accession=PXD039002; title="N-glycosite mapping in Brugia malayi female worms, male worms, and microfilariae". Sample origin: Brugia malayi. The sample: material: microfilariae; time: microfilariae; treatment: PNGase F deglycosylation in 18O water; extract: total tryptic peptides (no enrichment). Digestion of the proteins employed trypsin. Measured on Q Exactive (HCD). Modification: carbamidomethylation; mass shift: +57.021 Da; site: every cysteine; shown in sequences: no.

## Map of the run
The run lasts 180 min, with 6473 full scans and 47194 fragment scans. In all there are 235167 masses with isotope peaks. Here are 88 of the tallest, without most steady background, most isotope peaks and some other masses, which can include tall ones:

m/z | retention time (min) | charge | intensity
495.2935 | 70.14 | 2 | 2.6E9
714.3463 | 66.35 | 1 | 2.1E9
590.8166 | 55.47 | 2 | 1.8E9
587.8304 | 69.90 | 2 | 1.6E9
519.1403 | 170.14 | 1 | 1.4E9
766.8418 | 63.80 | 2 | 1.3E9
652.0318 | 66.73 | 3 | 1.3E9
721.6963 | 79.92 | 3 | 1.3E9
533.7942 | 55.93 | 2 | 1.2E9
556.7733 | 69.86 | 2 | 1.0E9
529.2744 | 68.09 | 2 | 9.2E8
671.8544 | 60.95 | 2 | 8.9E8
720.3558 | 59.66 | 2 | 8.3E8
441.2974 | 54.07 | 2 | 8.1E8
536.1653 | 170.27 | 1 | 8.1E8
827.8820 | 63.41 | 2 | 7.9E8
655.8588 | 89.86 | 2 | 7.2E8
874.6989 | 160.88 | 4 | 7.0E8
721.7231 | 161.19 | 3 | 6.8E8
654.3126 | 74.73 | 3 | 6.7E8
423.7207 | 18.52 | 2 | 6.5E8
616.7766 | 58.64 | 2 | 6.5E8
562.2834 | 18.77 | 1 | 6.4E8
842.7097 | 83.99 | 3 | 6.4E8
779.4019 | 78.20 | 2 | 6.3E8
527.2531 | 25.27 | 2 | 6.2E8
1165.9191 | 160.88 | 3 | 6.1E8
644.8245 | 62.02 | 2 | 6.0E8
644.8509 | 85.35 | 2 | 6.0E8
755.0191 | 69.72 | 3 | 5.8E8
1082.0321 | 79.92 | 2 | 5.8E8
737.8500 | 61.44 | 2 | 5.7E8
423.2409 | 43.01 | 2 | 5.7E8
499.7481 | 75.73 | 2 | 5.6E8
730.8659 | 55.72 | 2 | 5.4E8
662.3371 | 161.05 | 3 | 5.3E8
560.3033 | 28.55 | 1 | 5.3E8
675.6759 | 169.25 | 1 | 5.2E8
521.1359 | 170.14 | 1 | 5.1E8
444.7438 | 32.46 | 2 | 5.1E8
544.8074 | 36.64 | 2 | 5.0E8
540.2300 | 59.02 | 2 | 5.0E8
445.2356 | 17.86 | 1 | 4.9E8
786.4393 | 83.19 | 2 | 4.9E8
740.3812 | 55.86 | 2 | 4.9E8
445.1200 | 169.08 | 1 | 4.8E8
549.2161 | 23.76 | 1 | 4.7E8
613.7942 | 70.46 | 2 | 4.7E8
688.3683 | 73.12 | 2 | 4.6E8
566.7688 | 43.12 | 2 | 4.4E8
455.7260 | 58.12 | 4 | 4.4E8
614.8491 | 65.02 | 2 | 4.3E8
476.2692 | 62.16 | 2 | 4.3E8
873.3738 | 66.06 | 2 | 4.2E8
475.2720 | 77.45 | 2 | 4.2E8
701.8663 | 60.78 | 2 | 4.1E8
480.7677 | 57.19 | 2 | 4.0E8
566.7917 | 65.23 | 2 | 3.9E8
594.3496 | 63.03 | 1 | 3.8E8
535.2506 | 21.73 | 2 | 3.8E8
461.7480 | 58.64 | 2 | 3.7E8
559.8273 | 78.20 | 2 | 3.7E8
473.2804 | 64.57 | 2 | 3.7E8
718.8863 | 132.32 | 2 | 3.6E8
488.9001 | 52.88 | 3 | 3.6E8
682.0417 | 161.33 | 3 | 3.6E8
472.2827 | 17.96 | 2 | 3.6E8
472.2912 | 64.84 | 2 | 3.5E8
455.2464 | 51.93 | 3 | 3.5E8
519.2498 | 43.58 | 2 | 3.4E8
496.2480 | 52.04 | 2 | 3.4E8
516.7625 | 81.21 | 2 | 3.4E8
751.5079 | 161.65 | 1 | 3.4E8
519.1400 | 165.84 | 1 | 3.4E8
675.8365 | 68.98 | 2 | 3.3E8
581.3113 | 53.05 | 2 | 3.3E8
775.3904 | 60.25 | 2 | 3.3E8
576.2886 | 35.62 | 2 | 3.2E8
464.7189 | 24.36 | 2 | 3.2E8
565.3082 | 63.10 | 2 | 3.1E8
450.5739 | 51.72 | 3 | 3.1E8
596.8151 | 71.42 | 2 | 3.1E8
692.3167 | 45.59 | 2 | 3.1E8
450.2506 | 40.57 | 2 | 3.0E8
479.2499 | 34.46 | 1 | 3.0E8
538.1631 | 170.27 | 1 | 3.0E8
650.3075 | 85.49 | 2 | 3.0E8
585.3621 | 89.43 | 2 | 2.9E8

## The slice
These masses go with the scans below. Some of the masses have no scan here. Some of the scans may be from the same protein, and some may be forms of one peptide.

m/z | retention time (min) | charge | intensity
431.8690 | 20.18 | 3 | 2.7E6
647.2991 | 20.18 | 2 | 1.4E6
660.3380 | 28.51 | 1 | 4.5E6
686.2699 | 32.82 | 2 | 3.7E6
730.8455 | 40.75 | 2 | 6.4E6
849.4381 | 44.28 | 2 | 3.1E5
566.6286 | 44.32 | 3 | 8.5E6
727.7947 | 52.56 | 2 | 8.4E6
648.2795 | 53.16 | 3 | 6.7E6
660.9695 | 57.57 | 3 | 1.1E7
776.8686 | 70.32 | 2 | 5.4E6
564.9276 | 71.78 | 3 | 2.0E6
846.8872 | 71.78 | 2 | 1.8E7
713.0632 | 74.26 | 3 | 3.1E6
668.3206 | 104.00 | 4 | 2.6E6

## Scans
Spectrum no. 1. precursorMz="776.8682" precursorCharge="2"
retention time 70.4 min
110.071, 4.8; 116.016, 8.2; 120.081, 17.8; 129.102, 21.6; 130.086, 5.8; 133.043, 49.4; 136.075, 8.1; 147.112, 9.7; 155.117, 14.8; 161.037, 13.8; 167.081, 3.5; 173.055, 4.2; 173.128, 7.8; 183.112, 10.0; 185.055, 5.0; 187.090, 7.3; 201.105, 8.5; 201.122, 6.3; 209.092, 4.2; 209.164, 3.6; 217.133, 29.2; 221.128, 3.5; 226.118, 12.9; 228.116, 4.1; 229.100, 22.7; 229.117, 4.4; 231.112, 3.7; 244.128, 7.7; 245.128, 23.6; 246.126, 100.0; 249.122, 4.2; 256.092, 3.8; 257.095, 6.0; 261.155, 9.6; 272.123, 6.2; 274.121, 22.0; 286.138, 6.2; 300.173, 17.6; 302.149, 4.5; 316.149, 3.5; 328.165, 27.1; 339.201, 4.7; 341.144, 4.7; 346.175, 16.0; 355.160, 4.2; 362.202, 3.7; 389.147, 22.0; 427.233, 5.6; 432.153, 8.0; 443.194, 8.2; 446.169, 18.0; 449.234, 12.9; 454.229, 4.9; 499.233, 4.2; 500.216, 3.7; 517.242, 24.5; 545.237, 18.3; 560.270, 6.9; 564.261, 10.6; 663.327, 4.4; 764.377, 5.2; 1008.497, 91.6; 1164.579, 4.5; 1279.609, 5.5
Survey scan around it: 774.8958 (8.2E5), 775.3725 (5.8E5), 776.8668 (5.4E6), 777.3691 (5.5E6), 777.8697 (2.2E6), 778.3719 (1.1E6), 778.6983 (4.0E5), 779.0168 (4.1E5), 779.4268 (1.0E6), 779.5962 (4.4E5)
Ion assignments:
y1 +K	147.112
y2 +N	261.155
y3 +T	362.202
y4 +S	449.234
y5 +D	564.261
y6 +V	663.327
y7 +T	764.377
y9 +PF	1008.497
y11 +GV	1164.579
y12 +D	1279.609
b2 +CL	274.121
b3 +D	389.147
b4 +G	446.169
b5 +V	545.237
y1-H2O	129.102
y1-NH3	130.086
y2-NH3	244.128
a1	133.043
a2	246.126
a5	517.242
internal DG	173.055
internal TV-CO	173.128
internal TV-H2O	183.112
internal TV	201.122
internal PF-CO	217.133
internal FT-CO	221.128
internal LD	229.117
internal FT-H2O	231.112
internal PF	245.128
internal FT	249.122
internal DGV	272.123
internal LDG	286.138
internal TVD	316.149
internal PFT-H2O	328.165
internal PFT	346.175
internal PFTVD	560.270
imm(F)	120.081
Ranked matches:
* CLDGVPFTVDSTNK (confidence 99%)
Source protein: BMA-ZYX-1 (Bma-zyx-1, A0A7I4KHH8)

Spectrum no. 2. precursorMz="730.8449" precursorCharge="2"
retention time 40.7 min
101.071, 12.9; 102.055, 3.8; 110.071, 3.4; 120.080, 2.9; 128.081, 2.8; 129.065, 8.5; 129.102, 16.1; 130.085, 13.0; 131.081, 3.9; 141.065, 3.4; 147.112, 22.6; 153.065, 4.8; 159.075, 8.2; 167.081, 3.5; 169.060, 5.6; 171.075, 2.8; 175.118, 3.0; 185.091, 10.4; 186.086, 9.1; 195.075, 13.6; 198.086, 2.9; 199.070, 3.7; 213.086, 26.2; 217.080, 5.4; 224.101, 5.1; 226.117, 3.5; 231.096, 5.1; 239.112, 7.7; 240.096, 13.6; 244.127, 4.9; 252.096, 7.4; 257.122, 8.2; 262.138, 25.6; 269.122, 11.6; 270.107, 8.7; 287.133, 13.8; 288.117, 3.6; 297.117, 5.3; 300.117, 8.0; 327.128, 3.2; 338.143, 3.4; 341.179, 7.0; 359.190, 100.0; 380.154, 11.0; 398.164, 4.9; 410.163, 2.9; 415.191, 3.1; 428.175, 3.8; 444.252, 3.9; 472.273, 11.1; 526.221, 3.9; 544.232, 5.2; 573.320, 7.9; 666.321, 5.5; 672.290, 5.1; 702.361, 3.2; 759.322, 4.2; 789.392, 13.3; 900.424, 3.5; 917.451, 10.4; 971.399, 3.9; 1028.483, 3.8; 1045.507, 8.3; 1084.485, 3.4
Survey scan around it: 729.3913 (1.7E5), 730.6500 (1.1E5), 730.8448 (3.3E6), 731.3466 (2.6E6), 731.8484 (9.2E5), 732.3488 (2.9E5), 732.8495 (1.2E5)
Ion assignments:
y1 +K	147.112
y2 +D	262.138
y3 +P	359.190
y4 +L	472.273
y5 +T	573.320
y6 +E	702.361
y7 +S	789.392
y8 +Q	917.451
y9 +Q	1045.507
y12++ +TGQ	666.321
b2 +(+42.01)-ST	231.096
b3 +G	288.117
b5 +QQ	544.232
b6 +Q	672.290
b7 +S	759.322
y1-H2O	129.102
y1-NH3	130.085
y2-H2O	244.127
y3-H2O	341.179
y8-NH3	900.424
y9-NH3	1028.483
b2-H2O	213.086
b3-H2O	270.107
b4-H2O	398.164
b5-H2O	526.221
b9-H2O	971.399
b10-H2O	1084.485
a1	102.055
internal TG-CO	131.081
internal TG-H2O	141.065
internal TG	159.075
internal GQ	186.086
internal SE-H2O	199.070
internal SE	217.080
internal QQ	257.122
internal TGQ-H2O	269.122
internal TGQ	287.133
internal TGQQ	415.191
imm(Q)	101.071
Ranked matches:
* (+42.01)-STGQQQSETLPDK (confidence 99%)
Source protein: BMA-ZYX-1 (Bma-zyx-1, A0A7I4KHH8)

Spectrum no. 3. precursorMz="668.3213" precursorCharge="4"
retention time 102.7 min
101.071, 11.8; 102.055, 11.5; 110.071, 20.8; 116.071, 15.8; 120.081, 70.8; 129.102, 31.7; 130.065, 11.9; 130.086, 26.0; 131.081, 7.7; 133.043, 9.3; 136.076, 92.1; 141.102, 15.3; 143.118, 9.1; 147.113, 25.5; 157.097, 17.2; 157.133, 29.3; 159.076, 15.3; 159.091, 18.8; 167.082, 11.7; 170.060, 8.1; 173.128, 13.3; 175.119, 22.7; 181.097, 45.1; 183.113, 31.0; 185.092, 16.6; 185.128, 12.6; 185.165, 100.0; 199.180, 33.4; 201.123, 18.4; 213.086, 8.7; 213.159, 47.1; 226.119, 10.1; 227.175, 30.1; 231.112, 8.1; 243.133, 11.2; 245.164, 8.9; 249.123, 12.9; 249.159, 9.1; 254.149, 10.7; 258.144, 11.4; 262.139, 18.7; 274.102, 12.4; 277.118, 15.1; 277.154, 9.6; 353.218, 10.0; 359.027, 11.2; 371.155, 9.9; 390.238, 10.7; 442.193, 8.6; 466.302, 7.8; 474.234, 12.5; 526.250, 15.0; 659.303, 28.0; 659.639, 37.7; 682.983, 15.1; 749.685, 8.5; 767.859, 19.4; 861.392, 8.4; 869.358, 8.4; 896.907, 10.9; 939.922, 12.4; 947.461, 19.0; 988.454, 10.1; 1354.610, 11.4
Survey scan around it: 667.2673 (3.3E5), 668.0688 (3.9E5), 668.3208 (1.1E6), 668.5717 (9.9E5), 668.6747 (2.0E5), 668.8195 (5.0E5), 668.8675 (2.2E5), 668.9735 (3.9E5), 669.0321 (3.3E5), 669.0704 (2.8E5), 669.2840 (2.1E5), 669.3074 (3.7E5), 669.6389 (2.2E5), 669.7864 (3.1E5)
Ion assignments: -
Ranked matches: unknown

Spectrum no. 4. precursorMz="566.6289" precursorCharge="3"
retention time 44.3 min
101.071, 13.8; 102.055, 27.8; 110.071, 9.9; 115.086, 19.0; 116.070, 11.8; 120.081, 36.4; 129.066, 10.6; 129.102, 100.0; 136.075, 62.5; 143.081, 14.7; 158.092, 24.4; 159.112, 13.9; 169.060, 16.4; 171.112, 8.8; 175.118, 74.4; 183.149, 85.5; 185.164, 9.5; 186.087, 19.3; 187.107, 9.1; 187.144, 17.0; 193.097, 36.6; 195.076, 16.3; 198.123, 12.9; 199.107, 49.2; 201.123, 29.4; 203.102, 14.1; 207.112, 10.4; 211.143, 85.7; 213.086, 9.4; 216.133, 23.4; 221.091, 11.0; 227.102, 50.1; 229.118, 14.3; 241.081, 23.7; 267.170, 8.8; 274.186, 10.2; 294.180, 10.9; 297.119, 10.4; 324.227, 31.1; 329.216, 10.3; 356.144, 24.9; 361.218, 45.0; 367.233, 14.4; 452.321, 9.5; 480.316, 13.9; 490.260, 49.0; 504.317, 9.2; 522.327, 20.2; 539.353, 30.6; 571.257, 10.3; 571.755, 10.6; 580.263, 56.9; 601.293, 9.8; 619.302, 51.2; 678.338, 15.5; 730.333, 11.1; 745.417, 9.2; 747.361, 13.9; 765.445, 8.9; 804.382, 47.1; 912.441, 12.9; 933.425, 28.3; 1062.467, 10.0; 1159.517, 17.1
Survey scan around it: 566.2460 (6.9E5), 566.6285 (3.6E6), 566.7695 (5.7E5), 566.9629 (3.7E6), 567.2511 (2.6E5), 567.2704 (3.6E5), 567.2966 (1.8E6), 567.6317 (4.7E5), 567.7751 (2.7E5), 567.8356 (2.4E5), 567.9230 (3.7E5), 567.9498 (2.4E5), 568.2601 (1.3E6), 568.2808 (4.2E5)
Ion assignments:
y1 +R	175.118
y2 +V	274.186
y3 +S	361.218
y4 +E	490.260
y5 +E	619.302
y6 +Q	747.361
y7 +G	804.382
y8 +E	933.425
y9 +E	1062.467
y10 +P	1159.517
y10++	580.263
b2 +SK	216.133
b5 +PII	539.353
b7 +PE	765.445
y1-NH3	158.092
y5-H2O	601.293
y6-NH3	730.333
y10-H2O++	571.257
y10-NH3++	571.755
b2-H2O	198.123
b2-NH3	199.107
b5-NH3	522.327
internal PII	324.227
internal PEE	356.144
internal KPII	452.321
imm(Q)	101.071
imm(E)	102.055
Ranked matches:
* SKPIIPEEGQEESVR (confidence 95%)
Source protein: BMA-ZYX-1 (Bma-zyx-1, A0A7I4KHH8)

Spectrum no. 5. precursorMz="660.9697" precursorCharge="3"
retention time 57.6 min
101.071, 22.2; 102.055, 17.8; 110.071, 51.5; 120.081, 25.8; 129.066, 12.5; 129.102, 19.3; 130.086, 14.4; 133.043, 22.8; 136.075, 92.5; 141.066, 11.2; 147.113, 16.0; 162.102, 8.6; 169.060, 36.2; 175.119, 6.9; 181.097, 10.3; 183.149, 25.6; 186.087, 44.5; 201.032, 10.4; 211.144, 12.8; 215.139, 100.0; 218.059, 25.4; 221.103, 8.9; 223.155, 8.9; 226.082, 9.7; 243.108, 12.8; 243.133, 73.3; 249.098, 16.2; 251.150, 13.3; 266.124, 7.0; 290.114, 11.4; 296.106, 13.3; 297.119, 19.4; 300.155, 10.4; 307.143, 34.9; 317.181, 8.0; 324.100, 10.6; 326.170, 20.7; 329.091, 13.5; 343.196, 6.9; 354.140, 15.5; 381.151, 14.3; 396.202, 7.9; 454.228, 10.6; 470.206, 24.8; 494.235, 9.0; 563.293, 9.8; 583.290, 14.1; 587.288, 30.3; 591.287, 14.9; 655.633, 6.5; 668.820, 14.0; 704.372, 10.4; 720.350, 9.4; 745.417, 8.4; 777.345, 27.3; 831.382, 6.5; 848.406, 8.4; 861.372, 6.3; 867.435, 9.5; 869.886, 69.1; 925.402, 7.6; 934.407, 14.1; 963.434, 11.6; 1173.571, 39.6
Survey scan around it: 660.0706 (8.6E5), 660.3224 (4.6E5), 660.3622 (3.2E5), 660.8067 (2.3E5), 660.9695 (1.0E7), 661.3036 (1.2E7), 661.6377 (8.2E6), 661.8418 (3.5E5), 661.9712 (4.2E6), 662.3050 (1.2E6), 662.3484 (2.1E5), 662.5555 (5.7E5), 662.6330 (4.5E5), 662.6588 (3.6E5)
Ion assignments:
y1 +K	147.113
y2 +C	307.143
y3 +Y	470.206
y4 +L	583.290
y5 +H	720.350
y6 +Q	848.406
y7 +D	963.434
y9 +PL	1173.571
y9++	587.288
y10++ +Y	668.820
y12++ +GC	777.345
y14++ +GQ	869.886
y15++ +E	934.407
b2 +IE	243.133
b3 +G	300.155
y1-H2O	129.102
y1-NH3	130.086
y2-NH3	290.114
y6-NH3	831.382
y14-NH3++	861.372
y15-H2O++	925.402
a2	215.139
internal PL-CO	183.149
internal GQ	186.087
internal PL	211.144
internal GC	218.059
internal HL-CO	223.155
internal GQG	243.108
internal HL	251.150
internal QH	266.124
internal CY-CO	296.106
internal CY	324.100
internal PLD	326.170
internal DQH	381.151
internal PLDQ	454.228
internal LDQH	494.235
internal PLDQH	591.287
internal PLDQHL	704.372
imm(Q)	101.071
imm(E)	102.055
imm(H)	110.071
imm(C(cam))	133.043
imm(Y)	136.075
Ranked matches:
* IEGQGCYPLDQHLYCK (confidence 99%)
Source protein: BMA-ZYX-1 (Bma-zyx-1, A0A7I4KHH8)

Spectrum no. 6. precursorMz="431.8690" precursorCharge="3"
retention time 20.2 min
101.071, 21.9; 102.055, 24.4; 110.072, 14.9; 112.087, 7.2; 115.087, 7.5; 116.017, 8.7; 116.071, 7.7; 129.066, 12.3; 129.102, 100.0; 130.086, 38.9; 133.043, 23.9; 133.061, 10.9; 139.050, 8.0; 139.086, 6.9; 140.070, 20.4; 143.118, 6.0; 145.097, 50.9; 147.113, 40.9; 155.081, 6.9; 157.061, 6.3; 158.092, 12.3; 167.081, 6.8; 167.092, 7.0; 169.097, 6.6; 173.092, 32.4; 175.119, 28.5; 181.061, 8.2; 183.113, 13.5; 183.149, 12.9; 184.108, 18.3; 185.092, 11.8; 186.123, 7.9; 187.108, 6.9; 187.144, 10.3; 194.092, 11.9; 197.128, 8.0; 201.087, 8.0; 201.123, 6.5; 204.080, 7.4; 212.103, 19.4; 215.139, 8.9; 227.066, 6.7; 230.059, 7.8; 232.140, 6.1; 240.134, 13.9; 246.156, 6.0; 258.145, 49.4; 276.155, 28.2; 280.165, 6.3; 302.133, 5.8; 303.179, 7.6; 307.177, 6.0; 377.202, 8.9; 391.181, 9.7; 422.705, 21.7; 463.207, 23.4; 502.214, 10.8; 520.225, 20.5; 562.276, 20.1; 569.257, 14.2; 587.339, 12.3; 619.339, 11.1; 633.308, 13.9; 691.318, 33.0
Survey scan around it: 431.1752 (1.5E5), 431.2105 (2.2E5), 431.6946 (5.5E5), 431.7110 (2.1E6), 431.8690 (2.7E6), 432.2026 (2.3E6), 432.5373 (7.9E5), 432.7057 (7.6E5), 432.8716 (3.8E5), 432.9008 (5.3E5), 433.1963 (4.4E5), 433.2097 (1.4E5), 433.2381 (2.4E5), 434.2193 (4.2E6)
Ion assignments:
y1 +K	147.113
y2 +E	276.155
y3 +T	377.202
y5 +PI	587.339
y1-H2O	129.102
y1-NH3	130.086
y2-H2O	258.145
a1	133.043
imm(E)	102.055
Ranked matches:
* CNSCGKPITEK (confidence 90%)
Source protein: BMA-ZYX-1 (Bma-zyx-1, A0A7I4KHH8)

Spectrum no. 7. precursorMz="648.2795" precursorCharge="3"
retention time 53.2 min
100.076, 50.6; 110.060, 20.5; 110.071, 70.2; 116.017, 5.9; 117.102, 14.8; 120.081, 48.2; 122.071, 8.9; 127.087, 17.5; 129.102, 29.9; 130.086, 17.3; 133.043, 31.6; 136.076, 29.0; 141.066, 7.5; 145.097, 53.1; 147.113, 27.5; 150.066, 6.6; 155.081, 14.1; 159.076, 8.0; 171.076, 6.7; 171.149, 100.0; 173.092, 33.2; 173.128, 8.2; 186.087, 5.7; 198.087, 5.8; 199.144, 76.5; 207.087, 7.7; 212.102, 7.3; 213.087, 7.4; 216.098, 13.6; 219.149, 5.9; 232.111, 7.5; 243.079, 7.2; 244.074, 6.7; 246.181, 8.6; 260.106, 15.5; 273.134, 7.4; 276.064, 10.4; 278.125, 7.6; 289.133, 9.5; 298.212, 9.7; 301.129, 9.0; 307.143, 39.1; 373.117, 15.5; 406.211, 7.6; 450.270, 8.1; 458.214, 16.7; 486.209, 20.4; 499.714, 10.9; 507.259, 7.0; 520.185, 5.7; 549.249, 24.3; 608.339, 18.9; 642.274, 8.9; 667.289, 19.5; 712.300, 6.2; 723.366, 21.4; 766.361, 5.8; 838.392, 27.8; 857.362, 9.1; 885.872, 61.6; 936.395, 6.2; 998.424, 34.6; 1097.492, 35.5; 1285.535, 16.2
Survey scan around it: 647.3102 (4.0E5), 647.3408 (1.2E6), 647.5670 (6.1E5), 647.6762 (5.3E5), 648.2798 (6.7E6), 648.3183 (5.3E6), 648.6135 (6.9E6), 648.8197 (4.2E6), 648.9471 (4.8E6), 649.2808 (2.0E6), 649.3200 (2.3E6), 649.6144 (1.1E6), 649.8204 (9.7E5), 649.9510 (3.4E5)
Ion assignments:
y1 +K	147.113
y2 +C	307.143
y3 +V	406.211
y4 +T	507.259
y5 +C	667.289
y6 +V	766.361
y10	1285.535
y14++	857.362
y15++ +G	885.872
y16++ +T	936.395
b2 +AT	173.092
y1-H2O	129.102
y1-NH3	130.086
y2-H2O	289.133
b2-H2O	155.081
b3-H2O	212.102
a2	145.097
precursor-H2O+++	642.274
internal GGA	186.087
internal TGG-H2O	198.087
internal TGG	216.098
internal PDC	373.117
internal PDCF	520.185
imm(H)	110.071
imm(F)	120.081
imm(C(cam))	133.043
imm(Y)	136.076
Ranked matches:
* ATGGAYHPDCFVCTVCK (confidence 99%)
Source protein: BMA-ZYX-1 (Bma-zyx-1, A0A7I4KHH8)

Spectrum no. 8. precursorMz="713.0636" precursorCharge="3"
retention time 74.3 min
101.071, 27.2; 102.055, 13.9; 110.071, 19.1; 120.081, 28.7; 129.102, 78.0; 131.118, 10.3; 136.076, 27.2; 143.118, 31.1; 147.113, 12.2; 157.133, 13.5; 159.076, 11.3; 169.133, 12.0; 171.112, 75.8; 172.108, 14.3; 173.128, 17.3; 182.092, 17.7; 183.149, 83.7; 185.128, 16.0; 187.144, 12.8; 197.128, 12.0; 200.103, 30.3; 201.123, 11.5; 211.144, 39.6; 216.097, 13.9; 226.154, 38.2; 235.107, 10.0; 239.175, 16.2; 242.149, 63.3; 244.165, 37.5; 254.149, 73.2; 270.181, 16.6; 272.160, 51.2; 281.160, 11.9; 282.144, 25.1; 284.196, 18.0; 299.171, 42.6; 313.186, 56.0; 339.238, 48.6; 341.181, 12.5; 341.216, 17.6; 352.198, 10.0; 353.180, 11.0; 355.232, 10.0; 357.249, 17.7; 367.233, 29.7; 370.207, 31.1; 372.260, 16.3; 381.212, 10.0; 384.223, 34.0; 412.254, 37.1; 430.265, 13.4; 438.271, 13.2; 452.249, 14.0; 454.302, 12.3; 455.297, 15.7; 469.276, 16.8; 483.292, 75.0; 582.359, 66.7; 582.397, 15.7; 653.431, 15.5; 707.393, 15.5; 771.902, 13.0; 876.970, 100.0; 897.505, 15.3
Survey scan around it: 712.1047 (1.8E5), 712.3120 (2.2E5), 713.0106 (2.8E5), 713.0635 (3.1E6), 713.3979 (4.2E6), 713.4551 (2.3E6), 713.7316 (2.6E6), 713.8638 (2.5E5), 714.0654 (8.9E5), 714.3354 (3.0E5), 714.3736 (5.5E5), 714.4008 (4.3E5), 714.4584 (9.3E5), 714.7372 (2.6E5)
Ion assignments:
y1 +K	147.113
y2 +P	244.165
y3 +K	372.260
y5 +PI	582.397
y6 +A	653.431
y8 +ED	897.505
y14++	771.902
y16++ +PI	876.970
b2 +LG	171.112
b3 +T	272.160
y1-H2O	129.102
y2-H2O	226.154
y3-NH3	355.232
b3-H2O	254.149
b4-H2O	367.233
a2	143.118
precursor-NH3+++	707.393
internal PIK	339.238
imm(Q)	101.071
imm(E)	102.055
Ranked matches:
* LGTLPISQTESIEDAPIKPK (confidence 99%)
Source protein: Bm9215 (Bm9215, A0A0J9XPU8)

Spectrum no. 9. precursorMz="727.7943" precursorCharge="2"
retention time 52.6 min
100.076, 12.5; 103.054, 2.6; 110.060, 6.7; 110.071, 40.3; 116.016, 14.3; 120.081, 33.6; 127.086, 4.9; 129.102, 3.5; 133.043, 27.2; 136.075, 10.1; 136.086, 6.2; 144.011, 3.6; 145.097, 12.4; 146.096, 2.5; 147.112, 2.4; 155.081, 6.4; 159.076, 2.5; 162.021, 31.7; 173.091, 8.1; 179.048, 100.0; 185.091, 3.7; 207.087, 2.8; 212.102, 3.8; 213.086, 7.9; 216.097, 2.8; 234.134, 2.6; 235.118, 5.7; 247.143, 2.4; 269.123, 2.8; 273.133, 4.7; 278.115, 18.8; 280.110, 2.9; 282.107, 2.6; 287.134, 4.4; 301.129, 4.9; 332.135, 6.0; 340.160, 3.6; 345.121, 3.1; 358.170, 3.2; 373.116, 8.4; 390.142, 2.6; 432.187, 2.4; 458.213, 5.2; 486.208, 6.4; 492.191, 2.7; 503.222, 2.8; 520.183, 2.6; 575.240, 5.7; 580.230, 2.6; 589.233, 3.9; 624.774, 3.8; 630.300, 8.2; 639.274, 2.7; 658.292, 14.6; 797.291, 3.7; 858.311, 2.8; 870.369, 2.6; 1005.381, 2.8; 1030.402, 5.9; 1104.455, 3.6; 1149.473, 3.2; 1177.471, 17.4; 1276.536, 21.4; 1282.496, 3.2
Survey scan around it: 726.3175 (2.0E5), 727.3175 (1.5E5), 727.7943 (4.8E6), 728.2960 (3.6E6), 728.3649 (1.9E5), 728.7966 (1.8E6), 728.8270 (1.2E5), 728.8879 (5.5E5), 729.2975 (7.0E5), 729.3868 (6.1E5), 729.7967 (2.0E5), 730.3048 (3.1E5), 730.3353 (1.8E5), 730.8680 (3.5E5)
Relative to scan 7, the neutral mass is about 488.24 Da lighter. Shared peaks include that scan's b2. Moved by the same mass: scan 7's y5 to 179.048 (y1 here), y6 to 278.115 (y2 here), y10 to 797.291 (y6 here).
Ion assignments:
y1 +C	179.048
y2 +V	278.115
y6	797.291
y11	1282.496
b2 +AT	173.091
b4 +GG	287.134
b5 +A	358.170
b7 +YH	658.292
b9 +PD	870.369
b10 +C	1030.402
b11 +F	1177.471
b11++	589.233
b12 +V	1276.536
b2-H2O	155.081
b3-H2O	212.102
b4-H2O	269.123
b5-H2O	340.160
b6-H2O	503.222
b11-H2O++	580.230
a2	145.097
a7	630.300
a11	1149.473
internal TG	159.076
internal PD-CO	185.091
internal PD	213.086
internal TGG	216.097
internal HP	235.118
internal FV	247.143
internal YH-CO	273.133
internal YH	301.129
internal PDC	373.116
internal PDCF	520.183
imm(H)	110.071
imm(F)	120.081
imm(C(cam))	133.043
imm(Y)	136.075
Ranked matches:
* ATGGAYHPDCFVC (confidence 99%)
Source protein: BMA-ZYX-1 (Bma-zyx-1, A0A7I4KHH8)

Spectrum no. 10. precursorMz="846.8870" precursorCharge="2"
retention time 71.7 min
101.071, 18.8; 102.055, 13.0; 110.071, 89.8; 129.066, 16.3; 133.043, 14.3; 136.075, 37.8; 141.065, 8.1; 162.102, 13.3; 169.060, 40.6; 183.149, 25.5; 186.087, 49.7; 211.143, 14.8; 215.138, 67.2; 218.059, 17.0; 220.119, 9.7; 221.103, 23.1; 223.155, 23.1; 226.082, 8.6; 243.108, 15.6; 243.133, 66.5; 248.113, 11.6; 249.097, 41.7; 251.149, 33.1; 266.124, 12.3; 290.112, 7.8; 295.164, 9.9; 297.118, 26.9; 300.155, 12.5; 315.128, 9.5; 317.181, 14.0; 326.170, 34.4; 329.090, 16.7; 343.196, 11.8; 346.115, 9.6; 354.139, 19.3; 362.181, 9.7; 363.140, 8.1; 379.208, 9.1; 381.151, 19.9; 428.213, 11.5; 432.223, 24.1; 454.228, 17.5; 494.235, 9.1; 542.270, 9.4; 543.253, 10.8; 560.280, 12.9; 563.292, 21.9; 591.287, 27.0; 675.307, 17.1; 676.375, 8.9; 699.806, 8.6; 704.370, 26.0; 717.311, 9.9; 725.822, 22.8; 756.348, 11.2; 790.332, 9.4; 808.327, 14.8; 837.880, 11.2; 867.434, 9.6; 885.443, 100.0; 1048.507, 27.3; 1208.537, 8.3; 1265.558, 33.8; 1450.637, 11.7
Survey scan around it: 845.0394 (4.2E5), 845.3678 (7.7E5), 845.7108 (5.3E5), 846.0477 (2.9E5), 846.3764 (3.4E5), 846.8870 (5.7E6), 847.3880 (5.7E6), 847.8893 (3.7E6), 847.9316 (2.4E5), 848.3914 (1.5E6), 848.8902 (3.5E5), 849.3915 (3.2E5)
Relative to scan 5, this peptide measures about 288.13 Da lighter. Recurring here: that scan's b2 and b3. Shifted by that mass: that scan's y4 to 295.164 (y2 here), y5 to 432.223 (y3 here), y6 to 560.280 (y4 here), y7 to 675.307 (y5 here), y9 to 885.443 (y7 here).
Ion assignments:
y2 +LY	295.164
y3 +H	432.223
y4 +Q	560.280
y5 +D	675.307
y7 +PL	885.443
y8 +Y	1048.507
y9 +C	1208.537
y10 +G	1265.558
y12 +GQ	1450.637
y12++	725.822
b2 +IE	243.133
b3 +G	300.155
b4 +Q	428.213
b7 +GCY	808.327
b12++	699.806
b13++ +L	756.348
y4-H2O	542.270
y4-NH3	543.253
y7-H2O	867.434
y12-NH3++	717.311
a2	215.138
precursor-H2O++	837.880
internal PL-CO	183.149
internal GQ	186.087
internal PL	211.143
internal GC	218.059
internal HL-CO	223.155
internal GQG	243.108
internal HL	251.149
internal QH	266.124
internal EGQ-H2O	297.118
internal EGQ	315.128
internal PLD	326.170
internal QGC	346.115
internal QHL	379.208
internal DQH	381.151
internal PLDQ	454.228
internal LDQH	494.235
internal PLDQH	591.287
internal PLDQHL	704.370
imm(Q)	101.071
imm(E)	102.055
imm(H)	110.071
imm(C(cam))	133.043
imm(Y)	136.075
Ranked matches:
* IEGQGCYPLDQHLY (confidence 99%)
Source protein: BMA-ZYX-1 (Bma-zyx-1, A0A7I4KHH8)

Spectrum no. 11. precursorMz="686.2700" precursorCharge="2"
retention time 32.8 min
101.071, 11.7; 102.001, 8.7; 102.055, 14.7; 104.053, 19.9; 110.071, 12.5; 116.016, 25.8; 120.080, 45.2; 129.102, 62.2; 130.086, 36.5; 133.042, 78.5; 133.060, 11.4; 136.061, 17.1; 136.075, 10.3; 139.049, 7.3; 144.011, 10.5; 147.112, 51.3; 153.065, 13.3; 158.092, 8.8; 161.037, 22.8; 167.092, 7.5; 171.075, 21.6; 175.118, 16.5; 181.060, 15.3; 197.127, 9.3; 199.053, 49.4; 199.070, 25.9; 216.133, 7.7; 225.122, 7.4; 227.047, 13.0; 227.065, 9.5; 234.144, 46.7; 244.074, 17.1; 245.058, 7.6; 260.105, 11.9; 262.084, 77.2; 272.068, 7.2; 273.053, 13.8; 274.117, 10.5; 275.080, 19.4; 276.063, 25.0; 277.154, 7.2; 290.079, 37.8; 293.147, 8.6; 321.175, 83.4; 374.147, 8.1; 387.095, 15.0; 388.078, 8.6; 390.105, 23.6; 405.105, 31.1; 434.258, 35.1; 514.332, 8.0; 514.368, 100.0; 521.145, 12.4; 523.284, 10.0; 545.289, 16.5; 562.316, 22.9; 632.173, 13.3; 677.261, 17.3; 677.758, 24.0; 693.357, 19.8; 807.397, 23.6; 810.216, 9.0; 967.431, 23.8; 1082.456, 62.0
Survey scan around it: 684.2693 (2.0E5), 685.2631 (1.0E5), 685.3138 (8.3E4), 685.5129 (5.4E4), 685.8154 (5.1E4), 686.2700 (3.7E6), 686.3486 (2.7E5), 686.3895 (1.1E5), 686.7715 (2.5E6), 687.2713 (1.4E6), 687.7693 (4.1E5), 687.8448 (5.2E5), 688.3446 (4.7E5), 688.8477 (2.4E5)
Ion assignments:
y1 +K	147.112
y2 +S	234.144
y3 +S	321.175
y4 +L	434.258
y5 +Q	562.316
y6 +M	693.357
y7 +N	807.397
y8 +C	967.431
y9 +D	1082.456
b2 +CE	290.079
b3 +D	405.105
b6 +CNM	810.216
y1-H2O	129.102
y1-NH3	130.086
y2-H2O	216.133
y5-NH3	545.289
b2-H2O	272.068
b3-H2O	387.095
a1	133.042
a2	262.084
precursor-H2O++	677.261
precursor-NH3++	677.758
internal MQ	260.105
internal CN	275.080
internal DC	276.063
internal NMQ	374.147
internal DCN	390.105
internal DCNM	521.145
imm(Q)	101.071
imm(E)	102.055
imm(M)	104.053
Ranked matches:
* CEDCNMQLSSK (confidence 99%)
Source protein: BMA-ZYX-1 (Bma-zyx-1, A0A7I4KHH8)

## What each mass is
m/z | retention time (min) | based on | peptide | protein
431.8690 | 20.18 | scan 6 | CNSCGKPITEK | Bma-zyx-1
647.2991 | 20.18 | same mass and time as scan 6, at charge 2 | CNSCGKPITEK | Bma-zyx-1
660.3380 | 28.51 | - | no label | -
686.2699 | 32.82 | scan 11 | CEDCNMQLSSK | Bma-zyx-1
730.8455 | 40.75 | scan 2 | (+42.01)-STGQQQSETLPDK | Bma-zyx-1
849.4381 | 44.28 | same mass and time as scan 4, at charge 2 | SKPIIPEEGQEESVR | Bma-zyx-1
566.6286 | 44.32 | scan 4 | SKPIIPEEGQEESVR | Bma-zyx-1
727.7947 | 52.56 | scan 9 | ATGGAYHPDCFVC | Bma-zyx-1
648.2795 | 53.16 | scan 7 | ATGGAYHPDCFVCTVCK | Bma-zyx-1
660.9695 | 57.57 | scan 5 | IEGQGCYPLDQHLYCK | Bma-zyx-1
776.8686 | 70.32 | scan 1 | CLDGVPFTVDSTNK | Bma-zyx-1
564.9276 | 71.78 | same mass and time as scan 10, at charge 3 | IEGQGCYPLDQHLY | Bma-zyx-1
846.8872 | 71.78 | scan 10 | IEGQGCYPLDQHLY | Bma-zyx-1
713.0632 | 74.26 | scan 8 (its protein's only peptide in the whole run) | LGTLPISQTESIEDAPIKPK | Bm9215 (A0A0J9XPU8) (rests on one peptide)
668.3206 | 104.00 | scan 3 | no label | -

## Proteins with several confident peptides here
- Scans 1, 2, 4, 5, 6, 7, 9, 10 and 11: 9 peptides of BMA-ZYX-1 (Bma-zyx-1, A0A7I4KHH8). These scans cover residues 2-14, 75-85, 89-105, 107-120, 139-153 and 168-194 of its 208 residues.